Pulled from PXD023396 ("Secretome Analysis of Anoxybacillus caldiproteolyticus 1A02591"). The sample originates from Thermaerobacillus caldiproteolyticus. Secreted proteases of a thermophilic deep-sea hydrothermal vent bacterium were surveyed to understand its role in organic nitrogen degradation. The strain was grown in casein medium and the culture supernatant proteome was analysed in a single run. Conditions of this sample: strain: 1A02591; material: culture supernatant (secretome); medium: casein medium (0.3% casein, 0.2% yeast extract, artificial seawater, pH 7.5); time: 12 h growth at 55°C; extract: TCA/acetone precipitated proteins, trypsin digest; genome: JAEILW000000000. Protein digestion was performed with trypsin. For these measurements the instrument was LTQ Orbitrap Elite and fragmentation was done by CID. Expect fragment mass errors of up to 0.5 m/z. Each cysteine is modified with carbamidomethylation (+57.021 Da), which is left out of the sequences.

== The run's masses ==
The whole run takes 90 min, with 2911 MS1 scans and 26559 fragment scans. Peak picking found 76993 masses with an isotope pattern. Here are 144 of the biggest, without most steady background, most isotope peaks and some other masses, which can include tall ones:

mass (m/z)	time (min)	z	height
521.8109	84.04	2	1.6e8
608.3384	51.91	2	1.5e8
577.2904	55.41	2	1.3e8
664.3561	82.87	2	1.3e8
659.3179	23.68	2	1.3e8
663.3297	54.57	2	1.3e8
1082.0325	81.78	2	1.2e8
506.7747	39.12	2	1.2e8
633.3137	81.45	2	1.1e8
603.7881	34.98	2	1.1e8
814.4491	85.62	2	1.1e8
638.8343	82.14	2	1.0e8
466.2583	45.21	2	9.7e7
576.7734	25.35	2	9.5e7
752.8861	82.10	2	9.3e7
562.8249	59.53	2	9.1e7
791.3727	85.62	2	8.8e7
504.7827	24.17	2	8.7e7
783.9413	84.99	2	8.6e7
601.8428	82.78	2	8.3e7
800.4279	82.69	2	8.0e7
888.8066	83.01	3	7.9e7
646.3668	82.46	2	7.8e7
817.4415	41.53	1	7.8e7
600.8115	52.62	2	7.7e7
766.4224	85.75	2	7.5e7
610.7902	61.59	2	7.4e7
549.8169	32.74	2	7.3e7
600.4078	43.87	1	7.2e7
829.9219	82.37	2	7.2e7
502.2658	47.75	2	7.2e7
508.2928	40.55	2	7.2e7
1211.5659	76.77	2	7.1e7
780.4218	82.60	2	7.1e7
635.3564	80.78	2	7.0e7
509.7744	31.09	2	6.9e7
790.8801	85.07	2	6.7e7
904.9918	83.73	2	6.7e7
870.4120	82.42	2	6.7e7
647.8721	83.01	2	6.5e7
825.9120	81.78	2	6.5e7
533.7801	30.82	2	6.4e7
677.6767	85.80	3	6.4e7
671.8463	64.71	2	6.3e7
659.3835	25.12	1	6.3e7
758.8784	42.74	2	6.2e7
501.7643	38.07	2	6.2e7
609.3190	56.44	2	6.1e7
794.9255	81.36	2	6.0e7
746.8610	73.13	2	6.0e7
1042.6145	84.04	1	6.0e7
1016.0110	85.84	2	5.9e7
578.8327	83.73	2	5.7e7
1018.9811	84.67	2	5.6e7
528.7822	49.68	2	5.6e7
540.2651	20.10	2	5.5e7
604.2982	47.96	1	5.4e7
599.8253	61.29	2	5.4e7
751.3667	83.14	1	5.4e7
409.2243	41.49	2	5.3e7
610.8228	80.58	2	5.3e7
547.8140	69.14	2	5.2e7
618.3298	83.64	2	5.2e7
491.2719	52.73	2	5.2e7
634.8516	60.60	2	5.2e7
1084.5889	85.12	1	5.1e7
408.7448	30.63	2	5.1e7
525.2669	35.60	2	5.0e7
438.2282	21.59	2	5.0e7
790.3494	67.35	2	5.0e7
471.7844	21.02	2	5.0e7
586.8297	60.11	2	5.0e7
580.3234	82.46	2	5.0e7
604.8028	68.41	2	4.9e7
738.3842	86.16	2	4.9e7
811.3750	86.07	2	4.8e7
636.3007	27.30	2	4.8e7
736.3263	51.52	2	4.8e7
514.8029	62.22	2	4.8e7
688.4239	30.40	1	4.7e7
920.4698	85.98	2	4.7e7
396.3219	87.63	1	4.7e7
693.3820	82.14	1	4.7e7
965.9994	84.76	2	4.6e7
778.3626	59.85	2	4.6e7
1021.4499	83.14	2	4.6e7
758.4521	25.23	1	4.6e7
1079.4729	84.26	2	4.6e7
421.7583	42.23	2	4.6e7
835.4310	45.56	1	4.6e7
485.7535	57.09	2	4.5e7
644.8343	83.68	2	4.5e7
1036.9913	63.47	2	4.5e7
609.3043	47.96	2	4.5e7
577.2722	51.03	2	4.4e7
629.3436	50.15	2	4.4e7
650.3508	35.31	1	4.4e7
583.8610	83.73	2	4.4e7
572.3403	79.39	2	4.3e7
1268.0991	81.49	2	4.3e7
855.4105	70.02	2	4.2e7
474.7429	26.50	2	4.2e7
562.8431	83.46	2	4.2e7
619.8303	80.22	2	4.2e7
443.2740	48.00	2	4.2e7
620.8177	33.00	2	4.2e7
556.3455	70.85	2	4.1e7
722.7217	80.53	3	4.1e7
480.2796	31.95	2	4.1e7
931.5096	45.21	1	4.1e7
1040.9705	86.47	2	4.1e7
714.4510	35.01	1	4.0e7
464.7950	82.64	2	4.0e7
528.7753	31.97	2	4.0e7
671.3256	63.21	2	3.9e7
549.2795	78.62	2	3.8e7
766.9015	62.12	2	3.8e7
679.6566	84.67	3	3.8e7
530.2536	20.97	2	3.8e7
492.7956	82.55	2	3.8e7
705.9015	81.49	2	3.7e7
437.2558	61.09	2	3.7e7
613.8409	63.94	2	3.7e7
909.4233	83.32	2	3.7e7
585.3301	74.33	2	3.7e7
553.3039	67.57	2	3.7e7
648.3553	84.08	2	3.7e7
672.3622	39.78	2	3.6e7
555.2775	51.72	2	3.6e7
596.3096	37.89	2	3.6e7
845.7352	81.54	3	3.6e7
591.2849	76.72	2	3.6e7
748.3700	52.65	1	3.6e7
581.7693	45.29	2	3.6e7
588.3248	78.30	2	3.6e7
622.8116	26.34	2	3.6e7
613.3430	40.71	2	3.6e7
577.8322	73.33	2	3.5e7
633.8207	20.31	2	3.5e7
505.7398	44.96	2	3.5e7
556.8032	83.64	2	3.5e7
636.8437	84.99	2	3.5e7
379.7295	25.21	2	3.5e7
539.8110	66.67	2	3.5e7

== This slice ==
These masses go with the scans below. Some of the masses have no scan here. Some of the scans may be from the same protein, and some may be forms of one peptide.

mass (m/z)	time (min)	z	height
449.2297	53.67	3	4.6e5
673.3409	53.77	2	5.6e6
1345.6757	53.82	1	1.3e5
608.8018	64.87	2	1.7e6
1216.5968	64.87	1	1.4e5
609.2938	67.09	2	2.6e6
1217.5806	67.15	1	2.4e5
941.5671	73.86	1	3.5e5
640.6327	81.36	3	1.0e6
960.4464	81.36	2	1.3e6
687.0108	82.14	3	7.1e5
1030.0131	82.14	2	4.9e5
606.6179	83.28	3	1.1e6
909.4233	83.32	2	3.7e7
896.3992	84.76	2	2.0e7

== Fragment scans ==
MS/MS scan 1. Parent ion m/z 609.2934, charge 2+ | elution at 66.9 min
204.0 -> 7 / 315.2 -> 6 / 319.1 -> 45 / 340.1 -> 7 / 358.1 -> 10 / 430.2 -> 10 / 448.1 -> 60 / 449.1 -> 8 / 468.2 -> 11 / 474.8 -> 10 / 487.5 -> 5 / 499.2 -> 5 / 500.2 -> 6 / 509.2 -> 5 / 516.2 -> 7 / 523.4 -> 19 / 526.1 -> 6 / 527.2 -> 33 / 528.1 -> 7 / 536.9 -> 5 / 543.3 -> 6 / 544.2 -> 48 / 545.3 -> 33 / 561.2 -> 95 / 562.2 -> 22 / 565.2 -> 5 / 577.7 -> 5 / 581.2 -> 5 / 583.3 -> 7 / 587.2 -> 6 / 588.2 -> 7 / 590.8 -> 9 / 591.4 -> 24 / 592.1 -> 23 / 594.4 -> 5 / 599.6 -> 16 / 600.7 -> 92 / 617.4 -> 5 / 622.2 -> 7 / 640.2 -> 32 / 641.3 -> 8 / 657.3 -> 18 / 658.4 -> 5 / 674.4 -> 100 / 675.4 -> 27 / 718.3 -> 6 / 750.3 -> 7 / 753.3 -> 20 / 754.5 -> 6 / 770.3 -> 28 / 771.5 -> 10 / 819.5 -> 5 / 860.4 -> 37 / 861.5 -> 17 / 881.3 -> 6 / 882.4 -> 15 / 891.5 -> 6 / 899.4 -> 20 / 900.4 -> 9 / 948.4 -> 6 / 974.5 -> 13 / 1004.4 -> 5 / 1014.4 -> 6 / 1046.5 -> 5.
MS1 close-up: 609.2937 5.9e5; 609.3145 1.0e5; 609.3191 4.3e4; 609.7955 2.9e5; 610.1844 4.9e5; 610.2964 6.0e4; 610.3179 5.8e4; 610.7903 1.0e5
Candidates:
  GDANWIIEN(+0.98)GK, firm, 99%
Source protein: M3 family oligoendopeptidase (HNR31_001020, A0A7V9Z563, Thermaerobacillus caldiproteolyticus)
Interpreted peaks: 204.0 y2 | 319.1 y3 | 448.1 y4 | 561.2 y5 | 674.4 y6 | 860.4 y7 | 974.5 y8 | 523.4 y9++ | 358.1 b4 | 544.2 b5 | 657.3 b6 | 770.3 b7 | 899.4 b8 | 1014.4 b9 | 430.2 y4-H2O | 543.3 y5-H2O | 340.1 b4-H2O | 526.1 b5-H2O | 640.2 b6-NH3 | 753.3 b7-NH3 | 881.3 b8-H2O | 882.4 b8-NH3 | 516.2 a5 | 600.7 p-H2O++ | 449.1 y4 isotope | 562.2 y5 isotope | 641.3 b6-NH3 isotope | 658.4 b6 isotope | 675.4 y6 isotope | 754.5 b7-NH3 isotope | 771.5 b7 isotope | 861.5 y7 isotope | 900.4 b8 isotope

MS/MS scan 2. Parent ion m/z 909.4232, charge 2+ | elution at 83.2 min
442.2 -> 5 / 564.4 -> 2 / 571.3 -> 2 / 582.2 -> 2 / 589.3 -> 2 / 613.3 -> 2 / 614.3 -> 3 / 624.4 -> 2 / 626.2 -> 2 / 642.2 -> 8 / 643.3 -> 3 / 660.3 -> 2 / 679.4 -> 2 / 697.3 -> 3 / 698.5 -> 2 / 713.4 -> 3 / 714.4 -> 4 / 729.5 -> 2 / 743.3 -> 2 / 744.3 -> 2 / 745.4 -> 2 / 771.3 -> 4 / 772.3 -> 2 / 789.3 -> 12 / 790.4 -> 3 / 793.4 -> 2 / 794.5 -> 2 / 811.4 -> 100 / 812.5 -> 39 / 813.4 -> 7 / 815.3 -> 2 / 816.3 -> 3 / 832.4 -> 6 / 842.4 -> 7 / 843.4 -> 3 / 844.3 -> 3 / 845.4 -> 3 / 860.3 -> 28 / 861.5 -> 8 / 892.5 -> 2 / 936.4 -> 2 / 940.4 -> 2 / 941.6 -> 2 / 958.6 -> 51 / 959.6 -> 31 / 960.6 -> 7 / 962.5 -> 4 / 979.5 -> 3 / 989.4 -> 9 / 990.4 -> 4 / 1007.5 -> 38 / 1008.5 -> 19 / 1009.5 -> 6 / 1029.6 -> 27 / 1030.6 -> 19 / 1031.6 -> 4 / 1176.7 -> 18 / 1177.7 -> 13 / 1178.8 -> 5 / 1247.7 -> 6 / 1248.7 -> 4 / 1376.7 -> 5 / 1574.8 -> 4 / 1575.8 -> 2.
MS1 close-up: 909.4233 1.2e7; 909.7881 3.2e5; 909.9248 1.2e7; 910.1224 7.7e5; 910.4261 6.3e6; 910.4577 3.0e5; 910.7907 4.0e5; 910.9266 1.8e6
Candidates:
  YYDEAFAFPTGNPTPK, firm, 99%
Source protein: M3 family oligoendopeptidase (HNR31_001020, A0A7V9Z563, Thermaerobacillus caldiproteolyticus)
Interpreted peaks: 613.3 y6 | 714.4 y7 | 811.4 y8 | 958.6 y9 | 1029.6 y10 | 1176.7 y11 | 1247.7 y12 | 442.2 b3 | 571.3 b4 | 642.2 b5 | 789.3 b6 | 860.3 b7 | 1007.5 b8 | 1574.8 b14 | 697.3 y7-NH3 | 793.4 y8-H2O | 771.3 b6-H2O | 842.4 b7-H2O | 989.4 b8-H2O | 614.3 a5 | 832.4 a7 | 979.5 a8 | 643.3 b5 isotope | 790.4 b6 isotope | 812.5 y8 isotope | 843.4 b7-H2O isotope | 861.5 b7 isotope | 959.6 y9 isotope | 1008.5 b8 isotope | 1030.6 y10 isotope | 1177.7 y11 isotope | 1248.7 y12 isotope | 1575.8 b14 isotope

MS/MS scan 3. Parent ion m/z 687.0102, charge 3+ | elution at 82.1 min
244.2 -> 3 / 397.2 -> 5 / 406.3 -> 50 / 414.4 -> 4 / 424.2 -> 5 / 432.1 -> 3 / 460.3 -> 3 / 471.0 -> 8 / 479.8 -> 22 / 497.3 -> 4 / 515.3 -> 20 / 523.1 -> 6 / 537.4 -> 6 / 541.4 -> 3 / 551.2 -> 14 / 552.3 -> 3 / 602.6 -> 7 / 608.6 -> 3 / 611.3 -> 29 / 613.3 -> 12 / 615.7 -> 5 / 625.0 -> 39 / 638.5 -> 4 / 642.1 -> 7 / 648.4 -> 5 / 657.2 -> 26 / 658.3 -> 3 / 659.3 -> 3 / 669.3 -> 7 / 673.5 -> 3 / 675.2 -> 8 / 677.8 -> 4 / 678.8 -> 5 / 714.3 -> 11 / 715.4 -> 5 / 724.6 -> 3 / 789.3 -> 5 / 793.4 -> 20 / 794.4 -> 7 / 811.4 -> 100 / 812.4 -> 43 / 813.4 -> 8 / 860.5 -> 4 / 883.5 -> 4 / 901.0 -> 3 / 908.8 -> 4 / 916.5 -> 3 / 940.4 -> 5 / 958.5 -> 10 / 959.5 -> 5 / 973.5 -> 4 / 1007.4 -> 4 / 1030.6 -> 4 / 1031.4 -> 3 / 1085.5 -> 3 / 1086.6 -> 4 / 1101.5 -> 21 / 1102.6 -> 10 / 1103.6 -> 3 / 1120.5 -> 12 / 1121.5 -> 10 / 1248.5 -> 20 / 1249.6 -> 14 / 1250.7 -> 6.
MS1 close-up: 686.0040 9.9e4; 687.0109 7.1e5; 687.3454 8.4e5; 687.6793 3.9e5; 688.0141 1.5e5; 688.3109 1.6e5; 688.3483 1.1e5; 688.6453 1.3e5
Relative to scan 2, the neutral mass is about 241.18 Da heavier. Recurring here: that scan's y6, y7, y8 and y9. Moved by the same mass: scan 2's b5 to 883.5 (b7 here), b6 to 1030.6 (b8 here), b7 to 1101.5 (b9 here), b8 to 1248.5 (b10 here).
Candidates:
  LKYYDEAFAFPTGNPTPK, firm, 99%
Source protein: M3 family oligoendopeptidase (HNR31_001020, A0A7V9Z563, Thermaerobacillus caldiproteolyticus)
Interpreted peaks: 244.2 y2 | 613.3 y6 | 714.3 y7 | 811.4 y8 | 406.3 y8++ | 958.5 y9 | 479.8 y9++ | 515.3 y10++ | 973.5 y17++ | 883.5 b7 | 1030.6 b8 | 1101.5 b9 | 1248.5 b10 | 625.0 b10++ | 673.5 b11++ | 424.2 y4-H2O | 793.4 y8-H2O | 940.4 y9-H2O | 551.2 b9++ or b4-NH3 | 715.4 y7 isotope | 959.5 y9 isotope | 1031.4 b8 isotope | 1102.6 b9 isotope | 1249.6 b10 isotope

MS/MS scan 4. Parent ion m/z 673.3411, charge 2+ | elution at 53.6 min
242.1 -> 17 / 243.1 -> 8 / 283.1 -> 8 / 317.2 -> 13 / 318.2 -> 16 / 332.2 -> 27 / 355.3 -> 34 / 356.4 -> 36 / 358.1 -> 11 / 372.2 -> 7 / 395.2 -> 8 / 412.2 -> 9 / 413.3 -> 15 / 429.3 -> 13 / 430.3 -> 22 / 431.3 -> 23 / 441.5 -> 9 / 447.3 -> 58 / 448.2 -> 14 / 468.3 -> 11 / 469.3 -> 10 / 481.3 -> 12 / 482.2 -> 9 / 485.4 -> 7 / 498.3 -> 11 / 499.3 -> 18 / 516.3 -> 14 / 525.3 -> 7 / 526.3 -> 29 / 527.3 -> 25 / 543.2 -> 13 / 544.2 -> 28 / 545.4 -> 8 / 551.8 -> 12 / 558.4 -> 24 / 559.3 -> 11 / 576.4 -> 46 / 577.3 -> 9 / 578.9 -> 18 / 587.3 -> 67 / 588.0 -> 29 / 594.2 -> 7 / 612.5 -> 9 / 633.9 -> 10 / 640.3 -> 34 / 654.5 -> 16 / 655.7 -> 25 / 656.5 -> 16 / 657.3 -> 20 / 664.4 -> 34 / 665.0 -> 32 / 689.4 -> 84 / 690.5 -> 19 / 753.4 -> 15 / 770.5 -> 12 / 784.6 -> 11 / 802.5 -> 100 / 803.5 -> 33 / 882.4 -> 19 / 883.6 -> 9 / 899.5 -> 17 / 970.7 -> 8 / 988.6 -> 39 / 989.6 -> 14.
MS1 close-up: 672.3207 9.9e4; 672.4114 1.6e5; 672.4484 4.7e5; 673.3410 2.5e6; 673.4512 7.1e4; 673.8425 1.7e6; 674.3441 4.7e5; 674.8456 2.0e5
Relative to scan 1, this peptide measures about 128.10 Da heavier. The peaks in common include that scan's b4, b5, b6, b7 and b8. Moved by the same mass: scan 1's y2 to 332.2 (y3 here), y3 to 447.3 (y4 here), y4 to 576.4 (y5 here), y5 to 689.4 (y6 here), y6 to 802.5 (y7 here).
Candidates:
  GDANWIIEN(+0.98)GKK, fair, 80%
Source protein: M3 family oligoendopeptidase (HNR31_001020, A0A7V9Z563, Thermaerobacillus caldiproteolyticus), if the peptide is right
Interpreted peaks: 332.2 y3 | 447.3 y4 | 576.4 y5 | 689.4 y6 | 802.5 y7 | 988.6 y8 | 551.8 y9++ | 587.3 y10++ | 358.1 b4 | 544.2 b5 | 657.3 b6 | 770.5 b7 | 899.5 b8 | 429.3 y4-H2O | 430.3 y4-NH3 | 558.4 y5-H2O | 526.3 b5-H2O | 640.3 b6-NH3 | 753.4 b7-NH3 | 882.4 b8-NH3 | 516.3 a5 | 664.4 p-H2O++ | 448.2 y4 isotope | 577.3 y5 isotope | 690.5 y6 isotope | 803.5 y7 isotope | 883.6 b8-NH3 isotope | 989.6 y8 isotope

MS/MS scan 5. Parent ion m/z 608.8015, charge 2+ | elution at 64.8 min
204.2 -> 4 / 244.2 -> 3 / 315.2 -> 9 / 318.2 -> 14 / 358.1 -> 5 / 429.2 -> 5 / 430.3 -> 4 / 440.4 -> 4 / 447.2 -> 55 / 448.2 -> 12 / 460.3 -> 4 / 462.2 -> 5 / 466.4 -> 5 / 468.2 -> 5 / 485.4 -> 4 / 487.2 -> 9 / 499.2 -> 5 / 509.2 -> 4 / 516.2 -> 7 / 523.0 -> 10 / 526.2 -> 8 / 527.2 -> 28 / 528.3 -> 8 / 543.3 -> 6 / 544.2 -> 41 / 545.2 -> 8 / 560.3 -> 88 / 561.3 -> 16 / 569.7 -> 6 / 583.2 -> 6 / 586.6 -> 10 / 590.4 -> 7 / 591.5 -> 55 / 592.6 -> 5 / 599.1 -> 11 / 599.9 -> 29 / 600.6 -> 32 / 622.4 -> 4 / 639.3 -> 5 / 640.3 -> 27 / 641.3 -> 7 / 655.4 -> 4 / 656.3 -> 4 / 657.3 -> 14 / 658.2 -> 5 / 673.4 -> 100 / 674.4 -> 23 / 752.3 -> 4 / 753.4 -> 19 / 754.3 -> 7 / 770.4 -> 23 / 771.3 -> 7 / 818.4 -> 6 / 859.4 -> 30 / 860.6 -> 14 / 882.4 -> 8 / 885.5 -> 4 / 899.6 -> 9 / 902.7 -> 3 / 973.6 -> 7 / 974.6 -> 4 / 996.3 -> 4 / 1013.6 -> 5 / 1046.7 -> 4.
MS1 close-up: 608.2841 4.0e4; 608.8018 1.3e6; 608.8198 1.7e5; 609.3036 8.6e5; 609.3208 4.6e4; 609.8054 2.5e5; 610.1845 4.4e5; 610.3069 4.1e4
Against scan 1, the neutral mass is about 0.98 Da lighter. The peaks in common include that scan's b4, b5, b6, b7, y2 and y9++.
Candidates:
  GDANWIIENGK, firm, 99%
Source protein: M3 family oligoendopeptidase (HNR31_001020, A0A7V9Z563, Thermaerobacillus caldiproteolyticus)
Interpreted peaks: 204.2 y2 | 318.2 y3 | 447.2 y4 | 560.3 y5 | 673.4 y6 | 859.4 y7 | 973.6 y8 | 487.2 y8++ | 523.0 y9++ | 244.2 b3 | 358.1 b4 | 544.2 b5 | 657.3 b6 | 770.4 b7 | 1013.6 b9 | 429.2 y4-H2O | 543.3 y5-NH3 | 655.4 y6-H2O | 526.2 b5-H2O | 527.2 b5-NH3 | 639.3 b6-H2O | 640.3 b6-NH3 | 752.3 b7-H2O | 753.4 b7-NH3 | 882.4 b8-NH3 | 516.2 a5 | 599.9 p-H2O++ | 448.2 y4 isotope | 528.3 b5-NH3 isotope | 545.2 b5 isotope | 561.3 y5 isotope | 641.3 b6-NH3 isotope | 658.2 b6 isotope | 674.4 y6 isotope | 754.3 b7-NH3 isotope | 771.3 b7 isotope | 860.6 y7 isotope | 974.6 y8 isotope

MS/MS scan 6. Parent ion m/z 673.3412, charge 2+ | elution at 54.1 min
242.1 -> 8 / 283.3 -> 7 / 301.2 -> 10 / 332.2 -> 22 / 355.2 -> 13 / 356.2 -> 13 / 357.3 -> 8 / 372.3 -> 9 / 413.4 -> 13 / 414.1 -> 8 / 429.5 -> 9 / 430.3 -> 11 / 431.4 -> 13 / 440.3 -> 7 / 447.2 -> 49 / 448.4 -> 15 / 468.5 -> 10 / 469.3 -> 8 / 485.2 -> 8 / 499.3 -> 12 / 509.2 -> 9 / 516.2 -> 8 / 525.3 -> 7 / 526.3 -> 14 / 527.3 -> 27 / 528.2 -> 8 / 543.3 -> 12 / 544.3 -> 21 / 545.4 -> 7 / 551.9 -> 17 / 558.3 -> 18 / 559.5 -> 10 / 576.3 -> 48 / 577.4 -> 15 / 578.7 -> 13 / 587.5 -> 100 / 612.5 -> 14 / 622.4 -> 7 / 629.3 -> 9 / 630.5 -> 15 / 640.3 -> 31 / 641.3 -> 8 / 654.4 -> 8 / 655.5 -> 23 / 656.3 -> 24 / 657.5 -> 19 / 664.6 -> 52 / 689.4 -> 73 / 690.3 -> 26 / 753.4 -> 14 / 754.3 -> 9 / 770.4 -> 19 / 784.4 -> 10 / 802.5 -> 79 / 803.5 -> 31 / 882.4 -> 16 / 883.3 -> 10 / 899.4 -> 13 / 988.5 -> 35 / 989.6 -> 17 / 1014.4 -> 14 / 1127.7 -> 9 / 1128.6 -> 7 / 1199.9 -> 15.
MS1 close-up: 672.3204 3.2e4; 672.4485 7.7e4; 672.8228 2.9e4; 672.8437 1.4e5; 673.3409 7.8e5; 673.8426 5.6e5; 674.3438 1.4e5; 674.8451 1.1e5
Relative to scan 1, this peptide measures about 128.10 Da heavier. Shared peaks include scan 1's b5, b7, b8 and b9. Moved by the same mass: scan 1's y2 to 332.2 (y3 here), y3 to 447.2 (y4 here), y4 to 576.3 (y5 here), y5 to 689.4 (y6 here), y6 to 802.5 (y7 here).
Candidates:
  GDANWIIEN(+0.98)GKK, good, 95%
Source protein: M3 family oligoendopeptidase (HNR31_001020, A0A7V9Z563, Thermaerobacillus caldiproteolyticus)
Interpreted peaks: 332.2 y3 | 447.2 y4 | 576.3 y5 | 689.4 y6 | 802.5 y7 | 988.5 y8 | 551.9 y9++ | 587.5 y10++ | 544.3 b5 | 770.4 b7 | 899.4 b8 | 1014.4 b9 | 430.3 y4-NH3 | 558.3 y5-H2O | 784.4 y7-H2O | 526.3 b5-H2O | 640.3 b6-NH3 | 753.4 b7-NH3 | 882.4 b8-NH3 | 516.2 a5 | 629.3 a6 | 664.6 p-H2O++ | 448.4 y4 isotope | 545.4 b5 isotope | 577.4 y5 isotope | 641.3 b6-NH3 isotope | 690.3 y6 isotope | 754.3 b7-NH3 isotope | 803.5 y7 isotope | 883.3 b8-NH3 isotope | 989.6 y8 isotope

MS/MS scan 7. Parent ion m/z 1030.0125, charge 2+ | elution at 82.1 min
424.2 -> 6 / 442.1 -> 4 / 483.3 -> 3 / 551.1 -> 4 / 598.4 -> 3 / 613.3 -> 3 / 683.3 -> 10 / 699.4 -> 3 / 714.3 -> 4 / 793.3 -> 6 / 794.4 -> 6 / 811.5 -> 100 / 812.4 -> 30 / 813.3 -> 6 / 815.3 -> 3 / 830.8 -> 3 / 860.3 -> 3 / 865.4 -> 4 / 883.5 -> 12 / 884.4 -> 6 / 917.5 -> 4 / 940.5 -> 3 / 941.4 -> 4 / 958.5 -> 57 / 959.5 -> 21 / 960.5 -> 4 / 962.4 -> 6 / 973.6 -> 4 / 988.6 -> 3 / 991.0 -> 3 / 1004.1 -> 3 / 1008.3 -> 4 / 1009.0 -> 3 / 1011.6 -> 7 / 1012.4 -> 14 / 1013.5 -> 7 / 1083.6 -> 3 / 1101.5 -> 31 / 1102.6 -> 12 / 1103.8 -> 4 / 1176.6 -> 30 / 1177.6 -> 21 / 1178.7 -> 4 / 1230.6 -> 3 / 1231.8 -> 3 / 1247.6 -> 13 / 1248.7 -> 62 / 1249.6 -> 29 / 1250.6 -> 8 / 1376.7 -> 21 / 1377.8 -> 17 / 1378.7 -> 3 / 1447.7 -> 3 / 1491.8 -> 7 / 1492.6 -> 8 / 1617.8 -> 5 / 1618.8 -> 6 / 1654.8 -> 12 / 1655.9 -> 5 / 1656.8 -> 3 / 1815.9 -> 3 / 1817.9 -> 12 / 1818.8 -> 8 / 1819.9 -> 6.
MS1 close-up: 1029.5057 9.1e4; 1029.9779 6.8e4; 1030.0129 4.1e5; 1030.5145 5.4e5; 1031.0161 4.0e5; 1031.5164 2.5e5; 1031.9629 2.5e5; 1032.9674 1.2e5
Same neutral mass as scan 3, at another charge and at about the same time. The peaks in common include scan 3's b7, b9, b10, y6, y7, y8, y9 and y17++.
Candidates:
  LKYYDEAFAFPTGNPTPK, firm, 99%
Source protein: M3 family oligoendopeptidase (HNR31_001020, A0A7V9Z563, Thermaerobacillus caldiproteolyticus)
Interpreted peaks: 613.3 y6 | 714.3 y7 | 811.5 y8 | 958.5 y9 | 1176.6 y11 | 1247.6 y12 | 1376.7 y13 | 1491.8 y14 | 1654.8 y15 | 1817.9 y16 | 973.6 y17++ | 683.3 b5 | 883.5 b7 | 1101.5 b9 | 1248.7 b10 | 1617.8 b14 | 1815.9 b16 | 424.2 y4-H2O | 940.5 y9-H2O | 941.4 y9-NH3 | 1011.6 y10-H2O | 865.4 b7-H2O | 1012.4 b8-H2O | 1083.6 b9-H2O | 884.4 b7 isotope | 959.5 y9 isotope | 1102.6 b9 isotope | 1177.6 y11 isotope | 1249.6 b10 isotope | 1377.8 y13 isotope | 1492.6 y14 isotope | 1655.9 y15 isotope | 1818.8 y16 isotope

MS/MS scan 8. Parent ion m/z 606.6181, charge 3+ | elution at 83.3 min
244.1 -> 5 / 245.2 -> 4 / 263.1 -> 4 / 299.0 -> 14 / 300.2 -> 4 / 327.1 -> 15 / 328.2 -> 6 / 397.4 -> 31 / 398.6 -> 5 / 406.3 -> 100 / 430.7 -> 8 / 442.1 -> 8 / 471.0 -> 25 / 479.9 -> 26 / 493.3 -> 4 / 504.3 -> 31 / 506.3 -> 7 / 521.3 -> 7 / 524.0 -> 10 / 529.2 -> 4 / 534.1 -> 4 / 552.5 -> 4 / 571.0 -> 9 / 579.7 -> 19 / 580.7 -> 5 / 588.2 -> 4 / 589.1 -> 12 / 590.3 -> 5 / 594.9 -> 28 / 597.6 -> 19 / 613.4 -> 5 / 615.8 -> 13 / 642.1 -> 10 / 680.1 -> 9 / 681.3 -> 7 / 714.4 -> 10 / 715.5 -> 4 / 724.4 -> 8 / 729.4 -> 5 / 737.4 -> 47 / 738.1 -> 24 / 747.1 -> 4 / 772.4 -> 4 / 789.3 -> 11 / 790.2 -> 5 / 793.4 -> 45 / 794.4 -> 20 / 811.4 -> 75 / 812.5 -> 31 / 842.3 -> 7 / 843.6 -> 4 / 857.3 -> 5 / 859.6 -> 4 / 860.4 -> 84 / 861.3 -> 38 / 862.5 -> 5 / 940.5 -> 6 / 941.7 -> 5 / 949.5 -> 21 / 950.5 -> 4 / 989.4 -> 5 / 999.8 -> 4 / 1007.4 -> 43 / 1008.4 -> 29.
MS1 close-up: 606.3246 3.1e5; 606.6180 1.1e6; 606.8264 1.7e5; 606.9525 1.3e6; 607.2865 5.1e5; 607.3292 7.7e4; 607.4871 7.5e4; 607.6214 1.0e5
The same neutral mass as scan 2, at another charge and at about the same time. Recurring here: that scan's b4, b5, b6, b7, b8, y6, y7 and y8.
Candidates:
  YYDEAFAFPTGNPTPK, firm, 99%
Source protein: M3 family oligoendopeptidase (HNR31_001020, A0A7V9Z563, Thermaerobacillus caldiproteolyticus)
Interpreted peaks: 244.1 y2 | 613.4 y6 | 714.4 y7 | 811.4 y8 | 406.3 y8++ | 479.9 y9++ | 589.1 y11++ | 327.1 b2 | 442.1 b3 | 571.0 b4 | 642.1 b5 | 789.3 b6 | 860.4 b7 | 430.7 b7++ | 1007.4 b8 | 504.3 b8++ | 737.4 b13++ | 397.4 y8-H2O++ | 940.5 y9-H2O | 842.3 b7-H2O | 299.0 a2 | 715.5 y7 isotope | 790.2 b6 isotope | 812.5 y8 isotope | 861.3 b7 isotope | 1008.4 b8 isotope

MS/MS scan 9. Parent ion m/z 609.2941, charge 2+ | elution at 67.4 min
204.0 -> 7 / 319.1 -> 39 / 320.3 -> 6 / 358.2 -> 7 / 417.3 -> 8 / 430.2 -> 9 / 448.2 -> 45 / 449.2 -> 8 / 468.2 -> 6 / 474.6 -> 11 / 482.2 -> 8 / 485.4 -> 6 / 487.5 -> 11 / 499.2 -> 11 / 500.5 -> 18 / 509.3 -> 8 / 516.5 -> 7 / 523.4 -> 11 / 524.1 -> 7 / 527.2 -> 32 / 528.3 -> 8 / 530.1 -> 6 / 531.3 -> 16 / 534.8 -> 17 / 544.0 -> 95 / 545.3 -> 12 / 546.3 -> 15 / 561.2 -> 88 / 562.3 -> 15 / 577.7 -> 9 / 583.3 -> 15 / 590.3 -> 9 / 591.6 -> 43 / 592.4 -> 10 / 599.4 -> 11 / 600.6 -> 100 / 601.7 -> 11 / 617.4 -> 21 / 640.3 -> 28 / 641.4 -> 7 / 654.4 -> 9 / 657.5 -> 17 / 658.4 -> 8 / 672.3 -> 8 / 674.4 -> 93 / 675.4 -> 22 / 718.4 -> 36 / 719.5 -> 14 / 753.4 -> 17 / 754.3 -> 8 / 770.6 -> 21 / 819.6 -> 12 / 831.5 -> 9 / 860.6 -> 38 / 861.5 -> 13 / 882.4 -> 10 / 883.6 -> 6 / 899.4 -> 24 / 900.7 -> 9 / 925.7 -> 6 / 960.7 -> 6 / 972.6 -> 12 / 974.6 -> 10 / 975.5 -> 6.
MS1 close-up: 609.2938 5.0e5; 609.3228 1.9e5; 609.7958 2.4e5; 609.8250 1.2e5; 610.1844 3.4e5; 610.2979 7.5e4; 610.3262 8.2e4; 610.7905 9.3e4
Same precursor as scan 1. The peaks in common include that scan's y2, y3, y4, y5, y6, y7, y8 and y9++.
Candidates:
  GDANWIIEN(+0.98)GK, firm, 98%
Source protein: M3 family oligoendopeptidase (HNR31_001020, A0A7V9Z563, Thermaerobacillus caldiproteolyticus)
Interpreted peaks: 204.0 y2 | 319.1 y3 | 448.2 y4 | 561.2 y5 | 674.4 y6 | 860.6 y7 | 974.6 y8 | 523.4 y9++ | 358.2 b4 | 544.0 b5 | 899.4 b8 | 430.2 y4-H2O | 527.2 b5-NH3 | 640.3 b6-NH3 | 753.4 b7-NH3 | 882.4 b8-NH3 | 657.5 b6 or y6-NH3 | 600.6 p-H2O++ | 449.2 y4 isotope | 528.3 b5-NH3 isotope | 562.3 y5 isotope | 641.4 b6-NH3 isotope | 675.4 y6 isotope | 754.3 b7-NH3 isotope | 861.5 y7 isotope | 883.6 b8-NH3 isotope | 975.5 y8 isotope

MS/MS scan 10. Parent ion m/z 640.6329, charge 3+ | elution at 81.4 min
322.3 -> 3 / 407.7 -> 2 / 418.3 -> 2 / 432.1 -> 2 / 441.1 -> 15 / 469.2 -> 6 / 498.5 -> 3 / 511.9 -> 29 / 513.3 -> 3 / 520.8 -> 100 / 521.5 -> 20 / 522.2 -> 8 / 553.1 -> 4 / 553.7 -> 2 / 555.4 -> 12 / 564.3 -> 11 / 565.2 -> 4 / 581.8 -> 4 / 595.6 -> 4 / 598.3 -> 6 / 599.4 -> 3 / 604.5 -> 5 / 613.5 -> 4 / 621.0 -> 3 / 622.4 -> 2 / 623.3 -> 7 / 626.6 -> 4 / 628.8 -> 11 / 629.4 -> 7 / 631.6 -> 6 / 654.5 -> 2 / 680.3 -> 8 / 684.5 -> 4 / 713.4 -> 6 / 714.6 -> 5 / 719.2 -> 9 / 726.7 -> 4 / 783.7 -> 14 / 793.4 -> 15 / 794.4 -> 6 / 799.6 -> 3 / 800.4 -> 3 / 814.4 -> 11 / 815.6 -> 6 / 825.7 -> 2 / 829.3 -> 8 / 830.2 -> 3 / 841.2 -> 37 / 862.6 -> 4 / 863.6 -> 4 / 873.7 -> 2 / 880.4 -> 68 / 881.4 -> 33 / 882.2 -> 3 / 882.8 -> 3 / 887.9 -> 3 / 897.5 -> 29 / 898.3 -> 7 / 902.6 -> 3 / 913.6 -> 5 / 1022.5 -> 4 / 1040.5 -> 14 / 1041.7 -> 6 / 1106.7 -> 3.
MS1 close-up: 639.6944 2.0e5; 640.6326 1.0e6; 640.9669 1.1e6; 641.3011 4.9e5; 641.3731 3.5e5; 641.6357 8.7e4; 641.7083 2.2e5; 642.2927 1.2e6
Candidates:
  KMYQELSPETDEFFR, firm, 99%
Source protein: M3 family oligoendopeptidase (HNR31_001020, A0A7V9Z563, Thermaerobacillus caldiproteolyticus)
Interpreted peaks: 322.3 y2 | 469.2 y3 | 598.3 y4 | 713.4 y5 | 814.4 y6 | 1040.5 y8 | 520.8 y8++ | 564.3 y9++ | 680.3 b5 | 793.4 b6 | 880.4 b7 | 441.1 b7++ | 604.5 b10++ | 511.9 y8-H2O++ | 555.4 y9-H2O++ | 599.4 y4 isotope | 794.4 b6 isotope | 881.4 b7 isotope | 1041.7 y8 isotope

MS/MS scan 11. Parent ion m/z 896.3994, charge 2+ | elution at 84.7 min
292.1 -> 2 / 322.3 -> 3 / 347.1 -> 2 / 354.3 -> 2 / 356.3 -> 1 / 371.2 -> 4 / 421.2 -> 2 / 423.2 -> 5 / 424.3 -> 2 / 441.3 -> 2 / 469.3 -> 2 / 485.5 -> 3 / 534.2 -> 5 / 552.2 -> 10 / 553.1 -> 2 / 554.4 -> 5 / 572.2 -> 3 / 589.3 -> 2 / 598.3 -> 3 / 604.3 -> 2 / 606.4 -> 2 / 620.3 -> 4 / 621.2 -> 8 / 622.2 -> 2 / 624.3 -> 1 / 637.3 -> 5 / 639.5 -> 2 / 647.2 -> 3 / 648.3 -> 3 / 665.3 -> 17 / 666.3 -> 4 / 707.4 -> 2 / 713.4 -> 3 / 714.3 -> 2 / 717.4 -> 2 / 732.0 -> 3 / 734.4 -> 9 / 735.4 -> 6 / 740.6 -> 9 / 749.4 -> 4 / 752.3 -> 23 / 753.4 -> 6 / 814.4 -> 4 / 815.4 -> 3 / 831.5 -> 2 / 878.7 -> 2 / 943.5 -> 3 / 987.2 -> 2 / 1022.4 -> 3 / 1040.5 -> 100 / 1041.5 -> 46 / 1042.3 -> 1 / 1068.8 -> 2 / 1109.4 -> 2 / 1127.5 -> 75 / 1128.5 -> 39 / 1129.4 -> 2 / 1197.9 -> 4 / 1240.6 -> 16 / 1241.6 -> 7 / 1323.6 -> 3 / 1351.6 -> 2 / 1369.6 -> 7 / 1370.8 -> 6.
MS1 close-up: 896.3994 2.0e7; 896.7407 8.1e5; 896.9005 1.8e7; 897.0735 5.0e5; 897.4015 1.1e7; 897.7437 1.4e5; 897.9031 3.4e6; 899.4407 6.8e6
Against scan 10, the neutral mass is about 128.09 Da lighter. Shared peaks include that scan's y2, y3, y4, y5, y6 and y8. Moved by the same mass: scan 10's b5 to 552.2 (b4 here), b6 to 665.3 (b5 here), b7 to 752.3 (b6 here).
Candidates:
  MYQELSPETDEFFR, firm, 99%
Source protein: M3 family oligoendopeptidase (HNR31_001020, A0A7V9Z563, Thermaerobacillus caldiproteolyticus)
Interpreted peaks: 322.3 y2 | 469.3 y3 | 598.3 y4 | 713.4 y5 | 814.4 y6 | 943.5 y7 | 1040.5 y8 | 1127.5 y9 | 1240.6 y10 | 1369.6 y11 | 749.4 y12++ | 423.2 b3 | 552.2 b4 | 665.3 b5 | 752.3 b6 | 1323.6 b11 | 1022.4 y8-H2O | 1351.6 y11-H2O | 740.6 y12-H2O++ | 534.2 b4-H2O | 734.4 b6-H2O | 637.3 a5 | 424.3 b3 isotope | 553.1 b4 isotope | 666.3 b5 isotope | 714.3 y5 isotope | 753.4 b6 isotope | 1041.5 y8 isotope | 1128.5 y9 isotope | 1241.6 y10 isotope

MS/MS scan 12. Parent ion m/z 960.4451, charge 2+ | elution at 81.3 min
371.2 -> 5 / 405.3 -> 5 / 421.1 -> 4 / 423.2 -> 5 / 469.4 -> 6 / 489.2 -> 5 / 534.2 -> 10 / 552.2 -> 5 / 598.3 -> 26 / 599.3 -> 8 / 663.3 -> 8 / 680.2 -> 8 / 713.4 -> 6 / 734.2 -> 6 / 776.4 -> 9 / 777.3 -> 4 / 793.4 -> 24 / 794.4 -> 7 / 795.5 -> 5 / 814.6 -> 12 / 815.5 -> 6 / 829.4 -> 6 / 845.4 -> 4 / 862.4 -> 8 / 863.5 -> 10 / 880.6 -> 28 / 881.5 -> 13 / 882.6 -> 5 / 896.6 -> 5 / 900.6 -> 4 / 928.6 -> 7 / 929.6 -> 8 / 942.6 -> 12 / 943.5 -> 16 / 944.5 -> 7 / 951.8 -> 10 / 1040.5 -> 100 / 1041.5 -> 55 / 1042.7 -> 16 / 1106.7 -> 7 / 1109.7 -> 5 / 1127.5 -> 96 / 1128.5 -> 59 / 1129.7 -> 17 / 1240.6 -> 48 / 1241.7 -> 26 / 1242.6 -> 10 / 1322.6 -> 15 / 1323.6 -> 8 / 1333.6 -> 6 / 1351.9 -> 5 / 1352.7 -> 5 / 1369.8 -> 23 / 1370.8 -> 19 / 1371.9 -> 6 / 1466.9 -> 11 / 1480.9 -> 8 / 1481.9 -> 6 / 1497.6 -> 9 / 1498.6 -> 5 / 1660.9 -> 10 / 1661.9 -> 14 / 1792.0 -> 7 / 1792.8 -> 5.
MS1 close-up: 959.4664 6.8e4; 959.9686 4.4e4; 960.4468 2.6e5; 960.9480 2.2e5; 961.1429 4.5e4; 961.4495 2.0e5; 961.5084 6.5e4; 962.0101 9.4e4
The same neutral mass as scan 10, in a different charge state and at about the same time. The peaks in common include that scan's b5, b6, b7, y3, y4, y5, y6 and y8.
Candidates:
  KMYQELSPETDEFFR, firm, 99%
Source protein: M3 family oligoendopeptidase (HNR31_001020, A0A7V9Z563, Thermaerobacillus caldiproteolyticus)
Interpreted peaks: 469.4 y3 | 598.3 y4 | 713.4 y5 | 814.6 y6 | 943.5 y7 | 1040.5 y8 | 1127.5 y9 | 1240.6 y10 | 1369.8 y11 | 1497.6 y12 | 1660.9 y13 | 896.6 y14++ | 423.2 b3 | 680.2 b5 | 793.4 b6 | 880.6 b7 | 489.2 b8++ | 1106.7 b9 | 1322.6 b11 | 1109.7 y9-H2O | 405.3 b3-H2O | 534.2 b4-NH3 | 663.3 b5-NH3 | 776.4 b6-NH3 | 862.4 b7-H2O | 863.5 b7-NH3 | 951.8 p-H2O++ | 599.3 y4 isotope | 777.3 b6-NH3 isotope | 794.4 b6 isotope | 815.5 y6 isotope | 881.5 b7 isotope | 944.5 y7 isotope | 1041.5 y8 isotope | 1128.5 y9 isotope | 1241.7 y10 isotope | 1323.6 b11 isotope | 1370.8 y11 isotope | 1498.6 y12 isotope

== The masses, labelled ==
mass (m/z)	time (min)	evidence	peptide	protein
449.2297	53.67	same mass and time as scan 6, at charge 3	GDANWIIEN(+0.98)GKK	M3 family oligoendopeptidase (A0A7V9Z563)
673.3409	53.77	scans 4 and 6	GDANWIIEN(+0.98)GKK	M3 family oligoendopeptidase (A0A7V9Z563)
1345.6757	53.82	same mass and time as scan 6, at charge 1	GDANWIIEN(+0.98)GKK	M3 family oligoendopeptidase (A0A7V9Z563)
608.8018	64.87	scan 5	GDANWIIENGK	M3 family oligoendopeptidase (A0A7V9Z563)
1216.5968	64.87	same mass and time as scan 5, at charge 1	GDANWIIENGK	M3 family oligoendopeptidase (A0A7V9Z563)
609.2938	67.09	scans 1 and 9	GDANWIIEN(+0.98)GK	M3 family oligoendopeptidase (A0A7V9Z563)
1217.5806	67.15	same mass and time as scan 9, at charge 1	GDANWIIEN(+0.98)GK	M3 family oligoendopeptidase (A0A7V9Z563)
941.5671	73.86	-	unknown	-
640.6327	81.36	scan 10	KMYQELSPETDEFFR	M3 family oligoendopeptidase (A0A7V9Z563)
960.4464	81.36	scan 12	KMYQELSPETDEFFR	M3 family oligoendopeptidase (A0A7V9Z563)
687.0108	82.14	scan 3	LKYYDEAFAFPTGNPTPK	M3 family oligoendopeptidase (A0A7V9Z563)
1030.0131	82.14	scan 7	LKYYDEAFAFPTGNPTPK	M3 family oligoendopeptidase (A0A7V9Z563)
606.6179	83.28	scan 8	YYDEAFAFPTGNPTPK	M3 family oligoendopeptidase (A0A7V9Z563)
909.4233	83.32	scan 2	YYDEAFAFPTGNPTPK	M3 family oligoendopeptidase (A0A7V9Z563)
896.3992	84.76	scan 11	MYQELSPETDEFFR	M3 family oligoendopeptidase (A0A7V9Z563)

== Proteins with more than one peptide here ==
- Scans 1, 2, 3, 5, 6, 7, 8, 9, 10, 11 and 12: 6 peptides of M3 family oligoendopeptidase (HNR31_001020, A0A7V9Z563, Thermaerobacillus caldiproteolyticus). These scans cover residues 264-307 of its 564 residues. Scan 4 may belong here too.